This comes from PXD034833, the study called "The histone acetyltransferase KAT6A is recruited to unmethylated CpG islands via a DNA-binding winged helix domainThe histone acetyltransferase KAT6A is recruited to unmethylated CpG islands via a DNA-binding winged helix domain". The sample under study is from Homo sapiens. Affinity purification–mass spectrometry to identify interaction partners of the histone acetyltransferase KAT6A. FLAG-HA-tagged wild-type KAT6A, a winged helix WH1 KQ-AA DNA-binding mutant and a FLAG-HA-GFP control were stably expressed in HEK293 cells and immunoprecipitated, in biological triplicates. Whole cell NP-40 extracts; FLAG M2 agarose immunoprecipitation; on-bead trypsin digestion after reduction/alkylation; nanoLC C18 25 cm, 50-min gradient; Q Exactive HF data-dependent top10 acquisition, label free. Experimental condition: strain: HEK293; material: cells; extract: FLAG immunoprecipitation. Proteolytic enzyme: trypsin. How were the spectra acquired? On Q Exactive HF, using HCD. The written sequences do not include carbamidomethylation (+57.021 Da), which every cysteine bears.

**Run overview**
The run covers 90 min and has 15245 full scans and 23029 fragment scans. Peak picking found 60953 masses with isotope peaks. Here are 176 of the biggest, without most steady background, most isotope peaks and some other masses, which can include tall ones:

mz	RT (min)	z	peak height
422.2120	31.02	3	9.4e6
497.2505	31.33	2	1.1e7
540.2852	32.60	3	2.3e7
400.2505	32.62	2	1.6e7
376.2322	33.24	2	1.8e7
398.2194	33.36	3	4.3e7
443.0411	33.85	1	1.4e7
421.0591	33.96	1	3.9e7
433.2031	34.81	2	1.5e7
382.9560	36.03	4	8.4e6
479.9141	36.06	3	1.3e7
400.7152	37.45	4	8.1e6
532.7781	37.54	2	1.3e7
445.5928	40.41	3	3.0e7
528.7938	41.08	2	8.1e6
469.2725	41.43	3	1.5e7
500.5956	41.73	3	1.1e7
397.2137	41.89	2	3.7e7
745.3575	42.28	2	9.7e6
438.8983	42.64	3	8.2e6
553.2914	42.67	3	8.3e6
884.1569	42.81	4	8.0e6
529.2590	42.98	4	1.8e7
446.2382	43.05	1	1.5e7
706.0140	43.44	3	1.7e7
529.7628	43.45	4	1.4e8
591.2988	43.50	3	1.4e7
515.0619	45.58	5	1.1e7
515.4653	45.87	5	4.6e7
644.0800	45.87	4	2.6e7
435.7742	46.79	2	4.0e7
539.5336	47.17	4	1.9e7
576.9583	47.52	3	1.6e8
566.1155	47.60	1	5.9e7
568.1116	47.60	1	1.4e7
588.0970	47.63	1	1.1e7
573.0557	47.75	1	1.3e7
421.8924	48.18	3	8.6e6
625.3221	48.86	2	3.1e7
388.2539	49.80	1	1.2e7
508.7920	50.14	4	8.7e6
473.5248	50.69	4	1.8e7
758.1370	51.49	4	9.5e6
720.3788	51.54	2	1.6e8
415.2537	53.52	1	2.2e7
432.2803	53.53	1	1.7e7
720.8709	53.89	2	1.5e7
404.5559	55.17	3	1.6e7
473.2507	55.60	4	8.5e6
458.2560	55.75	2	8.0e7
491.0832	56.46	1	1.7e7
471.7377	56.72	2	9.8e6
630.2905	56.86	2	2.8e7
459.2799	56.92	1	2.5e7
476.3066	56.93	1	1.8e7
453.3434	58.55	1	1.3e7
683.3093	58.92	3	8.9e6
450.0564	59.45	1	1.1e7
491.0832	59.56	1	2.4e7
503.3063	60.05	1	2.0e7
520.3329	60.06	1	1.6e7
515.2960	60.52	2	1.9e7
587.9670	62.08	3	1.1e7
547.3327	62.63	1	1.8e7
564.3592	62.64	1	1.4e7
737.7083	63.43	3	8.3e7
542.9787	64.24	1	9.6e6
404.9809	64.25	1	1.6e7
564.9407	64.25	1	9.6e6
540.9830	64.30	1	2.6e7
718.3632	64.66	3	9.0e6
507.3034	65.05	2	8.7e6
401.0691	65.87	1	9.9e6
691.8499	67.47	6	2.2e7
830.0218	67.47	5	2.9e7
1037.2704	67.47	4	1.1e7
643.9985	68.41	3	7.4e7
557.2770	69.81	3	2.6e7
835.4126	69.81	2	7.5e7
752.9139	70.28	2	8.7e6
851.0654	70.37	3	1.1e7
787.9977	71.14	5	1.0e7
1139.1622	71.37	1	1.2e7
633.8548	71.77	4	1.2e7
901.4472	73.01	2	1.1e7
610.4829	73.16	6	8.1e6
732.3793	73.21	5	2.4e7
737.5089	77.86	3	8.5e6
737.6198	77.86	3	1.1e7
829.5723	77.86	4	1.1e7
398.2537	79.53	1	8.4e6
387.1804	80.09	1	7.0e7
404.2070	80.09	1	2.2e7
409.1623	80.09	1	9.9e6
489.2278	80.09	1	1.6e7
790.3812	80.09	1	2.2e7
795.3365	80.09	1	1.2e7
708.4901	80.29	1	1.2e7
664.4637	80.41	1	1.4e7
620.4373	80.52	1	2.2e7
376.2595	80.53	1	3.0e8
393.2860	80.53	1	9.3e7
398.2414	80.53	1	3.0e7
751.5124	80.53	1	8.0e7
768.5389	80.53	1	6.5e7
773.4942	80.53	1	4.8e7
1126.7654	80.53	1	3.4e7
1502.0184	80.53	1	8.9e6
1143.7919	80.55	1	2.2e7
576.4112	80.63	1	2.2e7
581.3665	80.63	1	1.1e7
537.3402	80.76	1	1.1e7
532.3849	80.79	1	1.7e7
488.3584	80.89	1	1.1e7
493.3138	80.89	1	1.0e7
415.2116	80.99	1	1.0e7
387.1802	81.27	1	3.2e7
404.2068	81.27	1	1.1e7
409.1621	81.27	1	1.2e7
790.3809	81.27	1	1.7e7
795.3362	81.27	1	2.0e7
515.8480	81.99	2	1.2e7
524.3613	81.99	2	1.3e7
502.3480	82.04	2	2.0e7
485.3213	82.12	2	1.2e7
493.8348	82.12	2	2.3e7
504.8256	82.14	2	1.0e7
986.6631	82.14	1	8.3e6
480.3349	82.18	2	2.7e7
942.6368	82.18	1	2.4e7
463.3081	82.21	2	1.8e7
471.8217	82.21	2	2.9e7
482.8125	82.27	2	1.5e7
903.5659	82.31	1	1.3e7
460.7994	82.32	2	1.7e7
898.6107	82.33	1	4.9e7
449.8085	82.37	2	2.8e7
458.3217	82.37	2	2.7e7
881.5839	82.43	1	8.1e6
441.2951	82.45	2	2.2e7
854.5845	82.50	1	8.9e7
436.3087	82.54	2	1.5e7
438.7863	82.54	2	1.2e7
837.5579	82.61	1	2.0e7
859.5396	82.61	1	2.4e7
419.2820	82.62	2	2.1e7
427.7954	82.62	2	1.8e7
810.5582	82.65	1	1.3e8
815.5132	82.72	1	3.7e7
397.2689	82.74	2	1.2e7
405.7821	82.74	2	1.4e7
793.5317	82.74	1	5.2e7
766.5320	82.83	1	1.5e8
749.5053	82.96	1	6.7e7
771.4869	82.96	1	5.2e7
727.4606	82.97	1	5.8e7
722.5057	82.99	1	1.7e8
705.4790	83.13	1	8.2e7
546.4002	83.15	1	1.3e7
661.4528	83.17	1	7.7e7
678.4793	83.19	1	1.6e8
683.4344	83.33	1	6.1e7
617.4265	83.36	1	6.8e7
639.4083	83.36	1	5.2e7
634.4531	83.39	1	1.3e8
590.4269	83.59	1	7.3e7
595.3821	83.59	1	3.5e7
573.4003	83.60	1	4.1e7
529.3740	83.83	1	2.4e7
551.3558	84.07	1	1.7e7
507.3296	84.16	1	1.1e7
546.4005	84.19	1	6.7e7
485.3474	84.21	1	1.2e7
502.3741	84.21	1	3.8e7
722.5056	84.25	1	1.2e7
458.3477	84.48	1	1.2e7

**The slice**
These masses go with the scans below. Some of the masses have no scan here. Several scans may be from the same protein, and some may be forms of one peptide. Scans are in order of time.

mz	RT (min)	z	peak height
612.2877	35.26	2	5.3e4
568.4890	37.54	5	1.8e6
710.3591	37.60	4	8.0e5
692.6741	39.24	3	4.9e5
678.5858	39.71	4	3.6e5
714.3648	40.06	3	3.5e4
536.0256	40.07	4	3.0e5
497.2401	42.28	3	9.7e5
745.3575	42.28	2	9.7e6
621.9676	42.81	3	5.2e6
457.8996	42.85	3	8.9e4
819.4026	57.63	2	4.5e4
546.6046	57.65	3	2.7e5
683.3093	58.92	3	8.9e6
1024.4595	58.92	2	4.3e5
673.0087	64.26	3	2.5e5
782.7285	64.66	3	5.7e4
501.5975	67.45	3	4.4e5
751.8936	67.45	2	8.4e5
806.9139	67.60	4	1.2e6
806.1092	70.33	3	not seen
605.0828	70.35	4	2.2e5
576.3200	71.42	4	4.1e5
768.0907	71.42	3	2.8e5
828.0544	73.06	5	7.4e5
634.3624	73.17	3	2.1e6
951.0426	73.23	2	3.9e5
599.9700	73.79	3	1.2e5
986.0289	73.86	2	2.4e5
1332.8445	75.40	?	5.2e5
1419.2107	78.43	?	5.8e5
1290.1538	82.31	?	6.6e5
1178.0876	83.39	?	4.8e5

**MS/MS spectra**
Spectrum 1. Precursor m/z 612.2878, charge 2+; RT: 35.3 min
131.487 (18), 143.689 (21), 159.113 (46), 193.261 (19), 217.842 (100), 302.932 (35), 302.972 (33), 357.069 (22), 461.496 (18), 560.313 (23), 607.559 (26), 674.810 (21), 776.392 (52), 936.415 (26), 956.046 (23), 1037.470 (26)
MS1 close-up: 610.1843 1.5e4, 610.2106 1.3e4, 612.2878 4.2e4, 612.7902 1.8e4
Candidate sequences:
1. SVTCSEGSQLR (0.90)
Protein: Properdin (CFP, P27918)
Matched peaks:
a2 159.113
y5 560.313
y7 776.392
y8 936.415
y9 1037.470

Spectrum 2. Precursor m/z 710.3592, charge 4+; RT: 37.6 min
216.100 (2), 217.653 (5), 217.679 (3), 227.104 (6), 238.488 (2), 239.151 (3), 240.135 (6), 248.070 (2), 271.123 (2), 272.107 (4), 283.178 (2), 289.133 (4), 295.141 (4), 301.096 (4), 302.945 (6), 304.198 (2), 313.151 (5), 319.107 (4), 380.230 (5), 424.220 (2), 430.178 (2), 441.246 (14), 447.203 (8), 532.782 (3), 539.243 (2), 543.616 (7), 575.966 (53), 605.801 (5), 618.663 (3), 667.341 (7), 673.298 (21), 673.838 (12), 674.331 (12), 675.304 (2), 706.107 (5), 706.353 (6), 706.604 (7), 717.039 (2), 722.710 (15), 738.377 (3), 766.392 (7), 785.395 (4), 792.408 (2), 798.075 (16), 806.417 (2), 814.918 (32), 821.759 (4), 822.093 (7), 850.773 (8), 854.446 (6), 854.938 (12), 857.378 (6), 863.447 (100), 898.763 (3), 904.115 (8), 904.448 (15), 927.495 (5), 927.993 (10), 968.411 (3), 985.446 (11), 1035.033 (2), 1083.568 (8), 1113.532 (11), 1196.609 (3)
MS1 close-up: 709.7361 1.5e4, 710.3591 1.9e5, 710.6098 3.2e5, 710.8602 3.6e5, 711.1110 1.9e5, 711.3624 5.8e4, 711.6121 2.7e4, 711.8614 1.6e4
Candidate sequences:
1. KCSAPEPSQKPPGKPCPGLAYEQRR (0.99)
Protein: Properdin (CFP, P27918)
Matched peaks:
int. SQ 216.100
int. PE 227.104
int. CS 248.070
b2-H2O 271.123
b2-NH3 272.107
int. PGK 283.178
b2 289.133
int. PSQ-H2O 295.141
int. CSA-H2O 301.096
int. PSQ 313.151
int. CSA 319.107
int. KPPG 380.230
b4-NH3 430.178
int. PSQK 441.246
b4 447.203
int. PEPSQ 539.243
y14^3+ 543.616
y15^3+ 575.966
b11^2+ 605.801
y16^3+ 618.663
int. PEPSQK 667.341
b6 673.298
y11^2+ 673.838
b13-NH3^2+ 674.331
p-NH3^4+ 706.107
p-NH3^4+ 13C 706.353
p-NH3^4+ 13C2 706.604
y19^3+ 722.710
b14-NH3^2+ 738.377
y13^2+ 766.392
y21^3+ 798.075
y14-NH3^2+ 806.417
y14^2+ 814.918
y22^3+ 821.759
y22^3+ 13C 822.093
y23^3+ 850.773
y15-H2O^2+ 854.446
y15-NH3^2+ 854.938
b8 857.378
y15^2+ 863.447
y24^3+ 904.115
y24^3+ 13C 904.448
y16^2+ 927.495
y16^2+ 13C 927.993
b9-NH3 968.411
b9 985.446
y18^2+ 1035.033
y19^2+ 1083.568
b10 1113.532
y21^2+ 1196.609

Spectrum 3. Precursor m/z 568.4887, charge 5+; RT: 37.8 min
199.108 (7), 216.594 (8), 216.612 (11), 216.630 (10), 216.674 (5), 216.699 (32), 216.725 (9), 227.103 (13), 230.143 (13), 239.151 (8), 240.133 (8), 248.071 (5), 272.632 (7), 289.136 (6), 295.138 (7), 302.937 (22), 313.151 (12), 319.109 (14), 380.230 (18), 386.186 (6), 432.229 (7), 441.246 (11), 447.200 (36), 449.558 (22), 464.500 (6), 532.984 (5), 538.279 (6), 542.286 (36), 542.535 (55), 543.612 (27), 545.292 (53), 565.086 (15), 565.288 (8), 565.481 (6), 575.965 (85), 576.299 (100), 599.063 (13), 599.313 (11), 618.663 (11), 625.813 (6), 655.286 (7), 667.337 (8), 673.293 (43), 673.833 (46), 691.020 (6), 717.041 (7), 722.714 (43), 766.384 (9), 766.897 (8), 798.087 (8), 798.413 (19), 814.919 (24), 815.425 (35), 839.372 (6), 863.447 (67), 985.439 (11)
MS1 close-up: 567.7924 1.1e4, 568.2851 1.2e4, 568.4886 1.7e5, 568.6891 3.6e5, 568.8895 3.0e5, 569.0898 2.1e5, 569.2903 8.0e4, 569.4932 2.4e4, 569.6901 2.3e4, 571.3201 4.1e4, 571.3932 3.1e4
Same neutral mass as scan 2, in a different charge state and at about the same time. The peaks in common include scan 2's y13^2+, y14^2+, y14^3+, y15^2+, y15^3+, y16^3+, y19^3+ and y21^3+.
Candidate sequences:
1. KCSAPEPSQKPPGKPCPGLAYEQRR (0.90)
Protein: Properdin (CFP, P27918)
Matched peaks:
int. PE-CO 199.108
int. PE 227.103
y3^2+ 230.143
int. CS 248.071
b5^2+ 272.632
b2 289.136
int. PSQ-H2O 295.138
int. PSQ 313.151
int. CSA 319.109
int. KPPG 380.230
int. KPC 386.186
int. PSQK 441.246
b4 447.200
y11^3+ 449.558
y14^3+ 543.612
y9^2+ 545.292
p-NH3^5+ 565.086
p-NH3^5+ 13C 565.288
y15^3+ 575.965
y15^3+ 13C 576.299
y16^3+ 618.663
b6-H2O 655.286
int. PEPSQK 667.337
b6 673.293
y11^2+ 673.833
y19^3+ 722.714
y13^2+ 766.384
y21^3+ 798.087
y14^2+ 814.919
y14^2+ 13C 815.425
b8-H2O 839.372
y15^2+ 863.447
b9 985.439

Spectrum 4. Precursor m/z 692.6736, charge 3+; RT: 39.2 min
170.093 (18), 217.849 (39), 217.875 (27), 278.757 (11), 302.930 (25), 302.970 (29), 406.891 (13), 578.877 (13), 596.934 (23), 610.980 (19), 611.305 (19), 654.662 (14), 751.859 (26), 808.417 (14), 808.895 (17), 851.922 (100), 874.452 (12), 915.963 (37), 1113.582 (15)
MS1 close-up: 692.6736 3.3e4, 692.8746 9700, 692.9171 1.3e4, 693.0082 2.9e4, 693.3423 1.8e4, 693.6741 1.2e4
Candidate sequences:
1. NMKSISCQEIPGQQSRGR (0.60)
2. anything else (0.40)
Protein: Properdin (CFP, P27918), if the peptide is right
Matched peaks:
y16^3+ 610.980
y17^3+ 654.662
y13^2+ 751.859
y14^2+ 808.417
y15^2+ 851.922
y16^2+ 915.963

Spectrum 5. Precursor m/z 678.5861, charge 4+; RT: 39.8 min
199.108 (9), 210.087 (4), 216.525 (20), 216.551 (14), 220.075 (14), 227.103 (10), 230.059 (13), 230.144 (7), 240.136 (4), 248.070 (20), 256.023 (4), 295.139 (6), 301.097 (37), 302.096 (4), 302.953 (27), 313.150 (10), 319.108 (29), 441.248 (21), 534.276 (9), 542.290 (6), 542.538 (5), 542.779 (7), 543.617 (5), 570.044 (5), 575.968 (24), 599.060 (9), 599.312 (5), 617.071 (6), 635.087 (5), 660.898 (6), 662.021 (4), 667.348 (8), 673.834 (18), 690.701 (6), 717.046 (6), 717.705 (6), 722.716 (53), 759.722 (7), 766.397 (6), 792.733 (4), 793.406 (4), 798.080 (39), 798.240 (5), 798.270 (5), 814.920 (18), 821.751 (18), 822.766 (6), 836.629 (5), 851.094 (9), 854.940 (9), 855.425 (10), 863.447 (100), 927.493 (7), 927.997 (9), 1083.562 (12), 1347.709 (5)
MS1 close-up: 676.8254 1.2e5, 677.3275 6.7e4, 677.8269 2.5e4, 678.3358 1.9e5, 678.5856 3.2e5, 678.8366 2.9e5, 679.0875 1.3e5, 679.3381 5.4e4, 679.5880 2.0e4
Candidate sequences:
1. CSAPEPSQKPPGKPCPGLAYEQRR selected as M+1 (0.90)
Protein: Properdin (CFP, P27918)
Matched peaks:
int. PE-CO 199.108
a2 220.075
int. PE 227.103
b2-H2O 230.059
y3^2+ 230.144
b2 248.070
int. PSQ-H2O 295.139
b3-H2O 301.097
int. PSQ 313.150
b3 319.108
int. PSQK 441.248
y14^3+ 543.617
y15^3+ 575.968
y11^2+ 673.834
y19^3+ 722.716
y13^2+ 766.397
y21^3+ 798.080
y14^2+ 814.920
y22^3+ 821.751
y15-NH3^2+ 854.940
y15^2+ 863.447
y16^2+ 927.493
y16^2+ 13C 927.997
y19^2+ 1083.562

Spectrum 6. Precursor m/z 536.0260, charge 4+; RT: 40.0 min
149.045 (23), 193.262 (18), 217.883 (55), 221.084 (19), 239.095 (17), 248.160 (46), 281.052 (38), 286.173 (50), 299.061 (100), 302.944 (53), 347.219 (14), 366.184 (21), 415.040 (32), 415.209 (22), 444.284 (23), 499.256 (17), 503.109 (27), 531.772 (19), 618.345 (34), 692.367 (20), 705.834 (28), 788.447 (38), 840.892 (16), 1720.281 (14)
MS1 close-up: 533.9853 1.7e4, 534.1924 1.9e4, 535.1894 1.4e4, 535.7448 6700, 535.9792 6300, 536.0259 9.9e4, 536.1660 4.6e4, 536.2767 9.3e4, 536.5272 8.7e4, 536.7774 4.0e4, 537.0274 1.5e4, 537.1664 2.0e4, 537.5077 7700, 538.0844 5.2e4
Candidate sequences:
1. HKVYACEVTHQGLSSPVTK (0.90)
Protein: Immunoglobulin kappa constant (IGKC, P01834) (or a close relative)
Matched peaks:
y2 248.160
b3-H2O 347.219
y4 444.284
p-NH3^4+ 531.772
y6 618.345
b12^2+ 705.834
y8 788.447
b15-NH3^2+ 840.892

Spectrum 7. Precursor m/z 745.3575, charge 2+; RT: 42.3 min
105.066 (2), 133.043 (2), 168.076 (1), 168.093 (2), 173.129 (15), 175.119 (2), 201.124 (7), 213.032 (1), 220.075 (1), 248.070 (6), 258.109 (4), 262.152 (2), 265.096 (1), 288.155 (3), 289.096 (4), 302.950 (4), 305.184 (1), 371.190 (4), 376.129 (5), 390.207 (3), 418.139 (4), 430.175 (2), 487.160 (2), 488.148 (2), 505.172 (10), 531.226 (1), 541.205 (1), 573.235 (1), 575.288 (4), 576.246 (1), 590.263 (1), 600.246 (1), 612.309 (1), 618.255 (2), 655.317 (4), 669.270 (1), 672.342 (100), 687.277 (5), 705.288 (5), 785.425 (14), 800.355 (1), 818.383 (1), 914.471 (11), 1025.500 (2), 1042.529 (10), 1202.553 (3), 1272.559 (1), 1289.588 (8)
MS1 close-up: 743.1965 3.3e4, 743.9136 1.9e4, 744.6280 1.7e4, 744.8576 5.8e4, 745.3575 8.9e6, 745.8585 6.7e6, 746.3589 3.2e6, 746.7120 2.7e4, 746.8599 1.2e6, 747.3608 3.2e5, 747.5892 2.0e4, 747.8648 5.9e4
Candidate sequences:
1. SISCQEIPGQQSR (0.99)
Protein: Properdin (CFP, P27918)
Matched peaks:
imm(C(cam)) 133.043
a2 173.129
y1 175.119
b2 201.124
int. SC-CO 220.075
int. SC 248.070
int. QE 258.109
y2 262.152
b3 288.155
int. CQ 289.096
int. QEI 371.190
int. SCQ 376.129
y3 390.207
int. CQE 418.139
b4-H2O 430.175
int. SCQE 505.172
int. CQEI 531.226
y5 575.288
b5 576.246
y6-NH3 655.317
y6 672.342
b6-H2O 687.277
b6 705.288
y7 785.425
b7-H2O 800.355
b7 818.383
y8 914.471
y9-NH3 1025.500
y9 1042.529
y10 1202.553
y11-NH3 1272.559
y11 1289.588

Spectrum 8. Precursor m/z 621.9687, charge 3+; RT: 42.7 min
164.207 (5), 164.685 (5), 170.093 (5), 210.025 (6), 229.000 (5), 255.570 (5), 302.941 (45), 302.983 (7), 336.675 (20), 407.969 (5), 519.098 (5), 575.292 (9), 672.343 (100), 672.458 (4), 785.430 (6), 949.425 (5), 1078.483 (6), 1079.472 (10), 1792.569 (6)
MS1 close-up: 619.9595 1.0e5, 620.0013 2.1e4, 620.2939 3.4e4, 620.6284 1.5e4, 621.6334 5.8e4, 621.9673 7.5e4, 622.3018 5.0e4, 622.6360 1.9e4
Candidate sequences:
1. NMKSISCQEIPGQQSR selected as M+1 (0.90)
Protein: Properdin (CFP, P27918)
Matched peaks:
y6^2+ 336.675
y5 575.292
y6 672.343
y7 785.430
b8 949.425

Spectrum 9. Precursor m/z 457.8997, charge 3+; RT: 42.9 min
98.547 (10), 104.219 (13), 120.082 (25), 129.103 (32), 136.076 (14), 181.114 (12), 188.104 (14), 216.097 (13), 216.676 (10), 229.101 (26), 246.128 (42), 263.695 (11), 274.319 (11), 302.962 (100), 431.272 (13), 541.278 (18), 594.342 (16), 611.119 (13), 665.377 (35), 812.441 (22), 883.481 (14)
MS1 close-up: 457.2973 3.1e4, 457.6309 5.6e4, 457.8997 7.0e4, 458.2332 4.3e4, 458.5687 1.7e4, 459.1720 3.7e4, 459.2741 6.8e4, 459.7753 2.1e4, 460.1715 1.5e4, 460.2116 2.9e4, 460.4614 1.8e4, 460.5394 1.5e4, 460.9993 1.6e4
Candidate sequences:
1. CLNTAFAYQKR (0.99)
Protein: Properdin (CFP, P27918)
Matched peaks:
imm(F) 120.082
imm(Y) 136.076
int. NT-CO 188.104
int. NT 216.097
a2 246.128
y3 431.272
y9-NH3^2+ 541.278
y4 594.342
y5 665.377
y6 812.441
y7 883.481

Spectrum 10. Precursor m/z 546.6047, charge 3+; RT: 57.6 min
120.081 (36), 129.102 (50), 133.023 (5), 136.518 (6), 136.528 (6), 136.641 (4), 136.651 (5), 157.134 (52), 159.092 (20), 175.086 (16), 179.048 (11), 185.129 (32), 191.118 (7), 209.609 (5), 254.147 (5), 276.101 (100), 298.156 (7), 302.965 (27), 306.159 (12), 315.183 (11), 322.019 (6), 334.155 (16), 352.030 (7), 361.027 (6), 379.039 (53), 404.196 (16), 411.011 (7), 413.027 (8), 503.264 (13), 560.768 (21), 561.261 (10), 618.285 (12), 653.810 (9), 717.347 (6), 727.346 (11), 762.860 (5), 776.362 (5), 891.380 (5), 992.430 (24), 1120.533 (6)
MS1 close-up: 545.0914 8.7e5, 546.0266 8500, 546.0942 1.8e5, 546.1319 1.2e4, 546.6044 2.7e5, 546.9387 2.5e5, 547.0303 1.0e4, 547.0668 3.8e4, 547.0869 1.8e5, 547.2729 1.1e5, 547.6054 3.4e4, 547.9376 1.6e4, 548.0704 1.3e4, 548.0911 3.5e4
Candidate sequences:
1. LAFWKTDASDVKPC (0.99)
Protein: Beta-2-glycoprotein 1 (APOH, P02749)
Matched peaks:
imm(F) 120.081
a2 157.134
imm(W) 159.092
y1 179.048
b2 185.129
y2 276.101
int. FW-CO 306.159
int. WK 315.183
int. FW 334.155
y3 404.196
y4 503.264
y10^2+ 560.768
y5 618.285
y11^2+ 653.810
y12^2+ 727.346
y13^2+ 762.860
y7 776.362
y8 891.380
y9 992.430
y10 1120.533

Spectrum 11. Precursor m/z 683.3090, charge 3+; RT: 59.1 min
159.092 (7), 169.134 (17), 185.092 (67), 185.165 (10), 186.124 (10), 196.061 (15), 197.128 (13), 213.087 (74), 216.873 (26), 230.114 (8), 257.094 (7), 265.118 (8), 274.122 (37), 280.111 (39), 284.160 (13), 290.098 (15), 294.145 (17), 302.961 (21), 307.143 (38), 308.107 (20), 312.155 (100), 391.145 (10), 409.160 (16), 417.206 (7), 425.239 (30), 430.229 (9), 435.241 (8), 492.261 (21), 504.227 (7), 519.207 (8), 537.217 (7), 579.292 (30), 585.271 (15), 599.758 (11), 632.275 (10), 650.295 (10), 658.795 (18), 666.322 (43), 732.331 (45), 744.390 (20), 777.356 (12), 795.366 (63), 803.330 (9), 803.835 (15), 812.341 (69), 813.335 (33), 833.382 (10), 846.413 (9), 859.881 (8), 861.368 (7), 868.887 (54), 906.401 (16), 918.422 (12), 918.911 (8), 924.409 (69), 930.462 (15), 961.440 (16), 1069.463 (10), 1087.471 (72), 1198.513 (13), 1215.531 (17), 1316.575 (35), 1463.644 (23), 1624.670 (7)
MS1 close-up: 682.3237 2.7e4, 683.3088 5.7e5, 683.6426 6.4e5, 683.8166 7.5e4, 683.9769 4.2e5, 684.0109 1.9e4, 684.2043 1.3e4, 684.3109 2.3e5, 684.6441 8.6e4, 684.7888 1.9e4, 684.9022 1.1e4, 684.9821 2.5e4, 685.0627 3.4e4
Candidate sequences:
1. DPVLCFTQYEESSGKCK (0.99)
Protein: Properdin (CFP, P27918)
Matched peaks:
int. PV-CO 169.134
a2 185.092
int. GK 186.124
int. PV 197.128
b2 213.087
int. TQ 230.114
int. LC 274.122
int. CF-CO 280.111
a3 284.160
b3-H2O 294.145
y2 307.143
int. CF 308.107
b3 312.155
b4 425.239
y3 435.241
y4 492.261
y5 579.292
b5 585.271
y10-NH3^2+ 599.758
y11^2+ 658.795
y6 666.322
b6 732.331
y7-H2O 777.356
y7 795.366
y13-H2O^2+ 803.330
y13-NH3^2+ 803.835
y13^2+ 812.341
b7 833.382
y14-H2O^2+ 859.881
y14^2+ 868.887
y8-H2O 906.401
y15^2+ 918.422
y8 924.409
b8 961.440
y9-H2O 1069.463
y9 1087.471
y10-NH3 1198.513
y10 1215.531
y11 1316.575
y12 1463.644

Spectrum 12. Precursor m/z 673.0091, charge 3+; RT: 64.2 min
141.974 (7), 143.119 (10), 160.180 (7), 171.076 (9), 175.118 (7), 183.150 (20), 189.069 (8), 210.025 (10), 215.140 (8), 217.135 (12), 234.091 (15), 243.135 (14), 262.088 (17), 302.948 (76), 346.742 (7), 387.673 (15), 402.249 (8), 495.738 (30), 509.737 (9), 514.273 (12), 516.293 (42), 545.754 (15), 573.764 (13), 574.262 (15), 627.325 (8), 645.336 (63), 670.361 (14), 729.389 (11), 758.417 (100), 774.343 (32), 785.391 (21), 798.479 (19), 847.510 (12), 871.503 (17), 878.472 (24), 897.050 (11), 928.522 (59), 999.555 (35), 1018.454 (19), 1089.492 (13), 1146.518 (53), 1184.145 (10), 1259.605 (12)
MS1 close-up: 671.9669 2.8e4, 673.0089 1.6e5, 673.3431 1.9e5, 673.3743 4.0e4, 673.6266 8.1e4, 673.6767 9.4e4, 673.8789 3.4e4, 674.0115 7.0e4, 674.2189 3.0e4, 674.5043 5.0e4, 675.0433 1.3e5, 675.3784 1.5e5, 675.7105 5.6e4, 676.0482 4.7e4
Candidate sequences:
1. CTPRVCPFAGILENGAVR (0.99)
Protein: Beta-2-glycoprotein 1 (APOH, P02749)
Matched peaks:
y1 175.118
int. LE-CO 215.140
a2 234.091
int. LE 243.135
b2 262.088
b6^2+ 387.673
y4 402.249
b8^2+ 509.737
y5 516.293
b10^2+ 573.764
b10^2+ 13C 574.262
y6-H2O 627.325
y6 645.336
y7 758.417
b6 774.343
y8 871.503
y16^2+ 878.472
y9 928.522
y10 999.555
b8 1018.454
b9 1089.492
b10 1146.518
b11 1259.605

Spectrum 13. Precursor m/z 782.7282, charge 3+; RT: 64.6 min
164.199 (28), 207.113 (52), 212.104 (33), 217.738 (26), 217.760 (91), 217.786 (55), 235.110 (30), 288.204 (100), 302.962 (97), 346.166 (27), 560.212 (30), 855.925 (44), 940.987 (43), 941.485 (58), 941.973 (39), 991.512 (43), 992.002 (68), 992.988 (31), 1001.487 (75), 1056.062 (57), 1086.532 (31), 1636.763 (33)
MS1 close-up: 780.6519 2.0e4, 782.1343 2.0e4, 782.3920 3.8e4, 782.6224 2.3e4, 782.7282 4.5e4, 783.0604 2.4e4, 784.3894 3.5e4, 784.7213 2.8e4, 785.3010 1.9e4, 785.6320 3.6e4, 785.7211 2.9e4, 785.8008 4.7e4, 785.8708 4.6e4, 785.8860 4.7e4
Candidate sequences:
1. SFQTGLFTAARQSTNAYPDLR selected as M+2 (0.90)
Protein: Vitamin K-dependent protein S (PROS1, P07225)
Matched peaks:
a2 207.113
b2 235.110
y2 288.204
y17^2+ 940.987
y17^2+ 13C 941.485
y18^2+ 991.512

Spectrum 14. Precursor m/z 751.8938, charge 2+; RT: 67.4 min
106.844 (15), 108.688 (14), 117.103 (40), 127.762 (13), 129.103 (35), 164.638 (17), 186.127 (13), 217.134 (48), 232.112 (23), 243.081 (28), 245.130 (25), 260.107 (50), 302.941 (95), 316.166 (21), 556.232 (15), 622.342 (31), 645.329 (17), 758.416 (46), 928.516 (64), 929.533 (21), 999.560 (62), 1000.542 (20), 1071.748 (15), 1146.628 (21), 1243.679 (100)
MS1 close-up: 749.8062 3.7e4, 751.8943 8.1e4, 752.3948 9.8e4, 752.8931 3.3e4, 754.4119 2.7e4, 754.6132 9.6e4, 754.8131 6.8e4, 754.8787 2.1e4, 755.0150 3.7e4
Compared with scan 12, the neutral mass is about 514.23 Da lighter. Shared peaks include that scan's y6, y7, y9 and y10. Shifted by that mass: that scan's b6 to 260.107 (b2 here).
Candidate sequences:
1. VCPFAGILENGAVR (0.90)
Protein: Beta-2-glycoprotein 1 (APOH, P02749)
Matched peaks:
int. PF-CO 217.134
a2 232.112
int. PF 245.130
b2 260.107
int. PFA 316.166
y12^2+ 622.342
y6 645.329
y7 758.416
y9 928.516
y10 999.560
y11 1146.628
y12 1243.679

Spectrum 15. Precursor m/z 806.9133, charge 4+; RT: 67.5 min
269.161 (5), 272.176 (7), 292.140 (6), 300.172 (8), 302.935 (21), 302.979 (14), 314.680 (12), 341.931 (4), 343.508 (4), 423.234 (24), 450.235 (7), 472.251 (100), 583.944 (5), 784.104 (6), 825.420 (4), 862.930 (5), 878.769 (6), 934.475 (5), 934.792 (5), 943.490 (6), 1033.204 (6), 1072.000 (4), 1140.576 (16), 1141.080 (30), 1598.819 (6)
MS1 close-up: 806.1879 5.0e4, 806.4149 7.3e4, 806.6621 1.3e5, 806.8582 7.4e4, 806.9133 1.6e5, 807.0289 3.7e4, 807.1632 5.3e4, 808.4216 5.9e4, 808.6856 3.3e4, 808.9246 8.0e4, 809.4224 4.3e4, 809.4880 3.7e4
Candidate sequences: not identified

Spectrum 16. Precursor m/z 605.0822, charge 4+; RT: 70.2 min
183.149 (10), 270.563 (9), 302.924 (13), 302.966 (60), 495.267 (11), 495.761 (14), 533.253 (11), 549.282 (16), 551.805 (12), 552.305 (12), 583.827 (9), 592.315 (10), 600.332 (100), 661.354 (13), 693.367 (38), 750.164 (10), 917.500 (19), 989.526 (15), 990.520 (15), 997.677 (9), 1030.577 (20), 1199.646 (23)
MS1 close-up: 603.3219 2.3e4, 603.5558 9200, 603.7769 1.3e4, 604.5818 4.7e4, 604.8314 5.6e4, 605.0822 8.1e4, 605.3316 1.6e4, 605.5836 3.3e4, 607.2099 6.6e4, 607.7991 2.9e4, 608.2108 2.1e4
Candidate sequences:
1. KFICPLTGLWPINTLKCTPR selected as M+2 (0.90)
Protein: Beta-2-glycoprotein 1 (APOH, P02749)
Matched peaks:
y8^2+ 495.267
y4 533.253
b4 549.282
y9^2+ 551.805
y9^2+ 13C 552.305
y10^2+ 600.332
y5 661.354
y11^2+ 693.367
b8 917.500
y8 989.526
b9 1030.577
y10 1199.646

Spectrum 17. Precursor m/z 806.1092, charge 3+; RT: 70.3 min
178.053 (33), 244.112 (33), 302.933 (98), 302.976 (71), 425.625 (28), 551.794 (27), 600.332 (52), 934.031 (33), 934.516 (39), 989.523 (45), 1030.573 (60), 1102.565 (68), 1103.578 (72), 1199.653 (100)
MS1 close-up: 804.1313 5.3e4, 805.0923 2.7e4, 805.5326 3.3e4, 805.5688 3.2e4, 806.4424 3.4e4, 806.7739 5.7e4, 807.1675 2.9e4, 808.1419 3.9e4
Candidate sequences:
1. KFICPLTGLWPINTLKCTPR selected as M+1 (0.60)
2. anything else (0.40)
Protein: Beta-2-glycoprotein 1 (APOH, P02749), if the peptide is right
Matched peaks:
y10^2+ 600.332
y16^2+ 934.031
y8 989.523
b9 1030.573
y10 1199.653

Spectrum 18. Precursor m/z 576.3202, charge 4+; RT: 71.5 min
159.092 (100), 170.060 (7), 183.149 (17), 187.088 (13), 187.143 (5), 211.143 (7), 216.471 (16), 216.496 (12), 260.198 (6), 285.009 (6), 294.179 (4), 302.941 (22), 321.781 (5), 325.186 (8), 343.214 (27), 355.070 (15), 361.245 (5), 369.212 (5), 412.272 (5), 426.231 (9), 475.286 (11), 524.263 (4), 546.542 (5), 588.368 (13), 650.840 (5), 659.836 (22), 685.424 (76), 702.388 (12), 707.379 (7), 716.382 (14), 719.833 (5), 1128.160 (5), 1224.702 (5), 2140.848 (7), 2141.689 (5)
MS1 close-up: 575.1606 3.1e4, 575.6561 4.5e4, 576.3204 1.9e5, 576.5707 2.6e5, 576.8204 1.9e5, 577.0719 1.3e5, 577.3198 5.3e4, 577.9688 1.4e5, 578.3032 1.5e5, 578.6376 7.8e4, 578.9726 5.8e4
Candidate sequences:
1. GGMRKFICPLTGLWPINTLK (0.90)
Protein: Beta-2-glycoprotein 1 (APOH, P02749)
Matched peaks:
imm(W) 159.092
int. PL-CO 183.149
int. PL 211.143
y2 260.198
int. PIN 325.186
y6^2+ 343.214
y3 361.245
int. PLTG 369.212
int. PINT 426.231
y4 475.286
b9^2+ 524.263
y5 588.368
b12-H2O^2+ 650.840
b12^2+ 659.836
y6 685.424
b13-H2O^2+ 707.379
b13^2+ 716.382

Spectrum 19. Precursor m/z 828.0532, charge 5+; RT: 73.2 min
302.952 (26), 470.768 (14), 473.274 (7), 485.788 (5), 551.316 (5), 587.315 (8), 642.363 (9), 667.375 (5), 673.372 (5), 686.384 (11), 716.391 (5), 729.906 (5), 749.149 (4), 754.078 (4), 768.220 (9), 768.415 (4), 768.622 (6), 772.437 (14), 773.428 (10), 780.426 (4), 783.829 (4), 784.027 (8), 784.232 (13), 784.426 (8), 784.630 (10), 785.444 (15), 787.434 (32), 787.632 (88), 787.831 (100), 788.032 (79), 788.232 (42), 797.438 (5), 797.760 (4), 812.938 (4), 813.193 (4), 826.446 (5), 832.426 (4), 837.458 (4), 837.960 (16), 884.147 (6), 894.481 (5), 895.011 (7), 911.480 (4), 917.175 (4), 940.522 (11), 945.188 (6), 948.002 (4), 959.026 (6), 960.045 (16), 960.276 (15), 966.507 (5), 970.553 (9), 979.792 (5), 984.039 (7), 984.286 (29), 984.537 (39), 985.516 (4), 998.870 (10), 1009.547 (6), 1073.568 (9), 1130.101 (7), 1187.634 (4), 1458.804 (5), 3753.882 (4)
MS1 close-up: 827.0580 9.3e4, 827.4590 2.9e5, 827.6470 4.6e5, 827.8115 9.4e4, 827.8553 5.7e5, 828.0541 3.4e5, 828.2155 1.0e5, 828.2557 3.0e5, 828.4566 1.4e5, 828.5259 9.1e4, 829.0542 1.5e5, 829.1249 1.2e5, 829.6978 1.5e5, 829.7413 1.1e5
Candidate sequences:
1. ACIAIICELALQNPEVVALRGGLNTILKNVIDCQLSR selected as M+1 (0.55)
2. anything else (0.45)
Protein: Rapamycin-insensitive companion of mTOR (RICTOR, Q6R327), if the peptide is right
Matched peaks:
b6 642.363
y11^2+ 673.372
y18^3+ 686.384
y12^2+ 729.906
y13^2+ 780.426
y14^2+ 837.458
y14^2+ 13C 837.960
y12 1458.804

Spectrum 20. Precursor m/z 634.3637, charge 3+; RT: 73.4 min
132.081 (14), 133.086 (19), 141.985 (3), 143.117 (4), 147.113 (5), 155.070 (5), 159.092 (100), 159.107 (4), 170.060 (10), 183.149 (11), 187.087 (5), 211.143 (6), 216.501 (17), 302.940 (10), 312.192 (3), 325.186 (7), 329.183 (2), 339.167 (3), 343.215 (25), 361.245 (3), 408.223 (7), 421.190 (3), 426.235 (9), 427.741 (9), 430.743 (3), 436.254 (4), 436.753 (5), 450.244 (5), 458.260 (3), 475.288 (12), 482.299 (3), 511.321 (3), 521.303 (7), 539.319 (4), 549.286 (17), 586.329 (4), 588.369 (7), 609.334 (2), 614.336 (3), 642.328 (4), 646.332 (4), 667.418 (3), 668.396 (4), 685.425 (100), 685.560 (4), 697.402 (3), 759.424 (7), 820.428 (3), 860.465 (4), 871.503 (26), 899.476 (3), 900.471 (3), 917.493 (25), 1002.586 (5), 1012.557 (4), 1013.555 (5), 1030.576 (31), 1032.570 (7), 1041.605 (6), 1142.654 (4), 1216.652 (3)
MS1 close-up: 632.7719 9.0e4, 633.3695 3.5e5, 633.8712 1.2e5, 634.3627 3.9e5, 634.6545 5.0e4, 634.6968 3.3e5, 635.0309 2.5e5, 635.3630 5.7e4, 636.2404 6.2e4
Against scan 18, the neutral mass is about 401.18 Da lighter. The peaks in common include scan 18's y3, y4, y5, y6 and y6^2+.
Candidate sequences:
1. KFICPLTGLWPINTLK (0.99)
Protein: Beta-2-glycoprotein 1 (APOH, P02749)
Matched peaks:
y1 147.113
imm(W) 159.092
int. PL-CO 183.149
int. PL 211.143
int. PLT 312.192
int. PIN 325.186
int. INT 329.183
y6^2+ 343.215
y3 361.245
int. FIC 421.190
int. PINT 426.235
y7-NH3^2+ 427.741
b7^2+ 430.743
y7^2+ 436.254
b8-H2O^2+ 450.244
y4-NH3 458.260
y4 475.288
int. PLTGL 482.299
y9^2+ 521.303
int. PINTL 539.319
b4 549.286
y5 588.369
b5 646.332
y6-H2O 667.418
y6-NH3 668.396
y6 685.425
b6 759.424
b7 860.465
y7 871.503
b8-H2O 899.476
b8-NH3 900.471
b8 917.493
a9 1002.586
b9-H2O 1012.557
b9-NH3 1013.555
b9 1030.576
y9 1041.605
y10 1142.654
b10 1216.652

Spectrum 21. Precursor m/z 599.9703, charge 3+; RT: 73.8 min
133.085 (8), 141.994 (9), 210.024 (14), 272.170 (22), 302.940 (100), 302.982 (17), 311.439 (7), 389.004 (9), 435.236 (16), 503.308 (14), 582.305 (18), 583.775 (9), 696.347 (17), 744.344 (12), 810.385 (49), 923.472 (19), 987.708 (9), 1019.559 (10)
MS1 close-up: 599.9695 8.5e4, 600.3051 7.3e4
Candidate sequences:
1. SGTASVVCLLNNFYPR (0.90)
Protein: Immunoglobulin kappa constant (IGKC, P01834) (or a close relative)
Matched peaks:
y2 272.170
y3 435.236
y4 582.305
y5 696.347
b8-H2O 744.344
y6 810.385
y7 923.472

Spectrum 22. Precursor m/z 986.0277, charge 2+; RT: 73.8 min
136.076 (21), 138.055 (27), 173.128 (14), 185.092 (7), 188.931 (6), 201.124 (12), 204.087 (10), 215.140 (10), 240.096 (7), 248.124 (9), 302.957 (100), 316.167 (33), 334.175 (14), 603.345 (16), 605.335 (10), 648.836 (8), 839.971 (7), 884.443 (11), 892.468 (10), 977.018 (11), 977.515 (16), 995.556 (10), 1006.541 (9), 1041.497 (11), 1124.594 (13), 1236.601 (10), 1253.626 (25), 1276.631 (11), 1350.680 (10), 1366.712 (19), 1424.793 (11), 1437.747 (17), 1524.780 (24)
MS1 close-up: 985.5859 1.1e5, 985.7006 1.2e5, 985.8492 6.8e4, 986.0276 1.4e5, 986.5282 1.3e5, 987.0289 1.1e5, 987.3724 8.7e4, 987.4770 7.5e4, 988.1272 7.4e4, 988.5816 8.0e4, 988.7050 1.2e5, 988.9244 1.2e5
Candidate sequences:
1. VSFLSALEEYTKKLNTQ (0.99)
Protein: Apolipoprotein A-I (APOA1, P02647)
Matched peaks:
imm(Y) 136.076
int. LS-CO 173.128
int. LS 201.124
y2 248.124
b3-H2O 316.167
b3 334.175
y5 603.345
b6 605.335
p-H2O^2+ 977.018
p-NH3^2+ 977.515
y8 995.556
y9 1124.594
y10-NH3 1236.601
y10 1253.626
b12-H2O 1350.680
y11 1366.712
y12 1437.747
y13 1524.780

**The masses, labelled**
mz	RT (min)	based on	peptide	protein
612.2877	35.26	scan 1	SVTCSEGSQLR	CFP
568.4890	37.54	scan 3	KCSAPEPSQKPPGKPCPGLAYEQRR	CFP
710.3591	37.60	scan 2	KCSAPEPSQKPPGKPCPGLAYEQRR	CFP
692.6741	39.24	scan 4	NMKSISCQEIPGQQSRGR (uncertain)	CFP, if the peptide is right
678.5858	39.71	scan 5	CSAPEPSQKPPGKPCPGLAYEQRR selected as M+1	CFP
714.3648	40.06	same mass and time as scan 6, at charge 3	HKVYACEVTHQGLSSPVTK	IGKC (or a close relative)
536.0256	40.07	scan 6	HKVYACEVTHQGLSSPVTK	IGKC (or a close relative)
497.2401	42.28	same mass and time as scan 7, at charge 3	SISCQEIPGQQSR	CFP
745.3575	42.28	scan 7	SISCQEIPGQQSR	CFP
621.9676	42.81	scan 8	NMKSISCQEIPGQQSR selected as M+1	CFP
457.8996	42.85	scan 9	CLNTAFAYQKR	CFP
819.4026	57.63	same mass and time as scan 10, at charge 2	LAFWKTDASDVKPC	APOH
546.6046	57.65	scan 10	LAFWKTDASDVKPC	APOH
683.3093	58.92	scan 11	DPVLCFTQYEESSGKCK	CFP
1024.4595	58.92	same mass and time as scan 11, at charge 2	DPVLCFTQYEESSGKCK	CFP
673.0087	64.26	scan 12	CTPRVCPFAGILENGAVR	APOH
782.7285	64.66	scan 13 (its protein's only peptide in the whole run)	SFQTGLFTAARQSTNAYPDLR selected as M+2	PROS1 (rests on one peptide)
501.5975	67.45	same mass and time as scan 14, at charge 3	VCPFAGILENGAVR	APOH
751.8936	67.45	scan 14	VCPFAGILENGAVR	APOH
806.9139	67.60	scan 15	no label	-
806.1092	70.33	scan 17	KFICPLTGLWPINTLKCTPR selected as M+1 (uncertain)	APOH, if the peptide is right
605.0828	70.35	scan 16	KFICPLTGLWPINTLKCTPR selected as M+2	APOH
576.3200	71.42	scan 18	GGMRKFICPLTGLWPINTLK	APOH
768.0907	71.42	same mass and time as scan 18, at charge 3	GGMRKFICPLTGLWPINTLK	APOH
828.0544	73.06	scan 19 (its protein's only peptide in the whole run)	ACIAIICELALQNPEVVALRGGLNTILKNVIDCQLSR selected as M+1 (uncertain)	RICTOR, if the peptide is right (rests on one peptide)
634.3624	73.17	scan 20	KFICPLTGLWPINTLK	APOH
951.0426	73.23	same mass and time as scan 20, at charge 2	KFICPLTGLWPINTLK	APOH
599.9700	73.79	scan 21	SGTASVVCLLNNFYPR	IGKC (or a close relative)
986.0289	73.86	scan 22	VSFLSALEEYTKKLNTQ	APOA1
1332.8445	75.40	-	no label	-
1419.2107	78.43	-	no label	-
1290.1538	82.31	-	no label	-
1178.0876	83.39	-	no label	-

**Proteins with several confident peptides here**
- Scans 1, 2, 3, 5, 7, 8, 9 and 11: 7 peptides of Properdin (CFP, P27918). These scans cover residues 28-44, 57-67, 90-100, 223-247 and 331-346 of its 469 residues. Scan 4 may belong here too.
- Scans 6 and 21: 2 peptides of Immunoglobulin kappa constant (IGKC, P01834). These scans cover residues 20-35 and 82-100 of its 107 residues. Each could also come from a close relative.
- Scans 10, 12, 14, 16, 18 and 20: 6 peptides of Beta-2-glycoprotein 1 (APOH, P02749). These scans cover residues 59-96 and 332-345 of its 345 residues. Scan 17 may belong here too.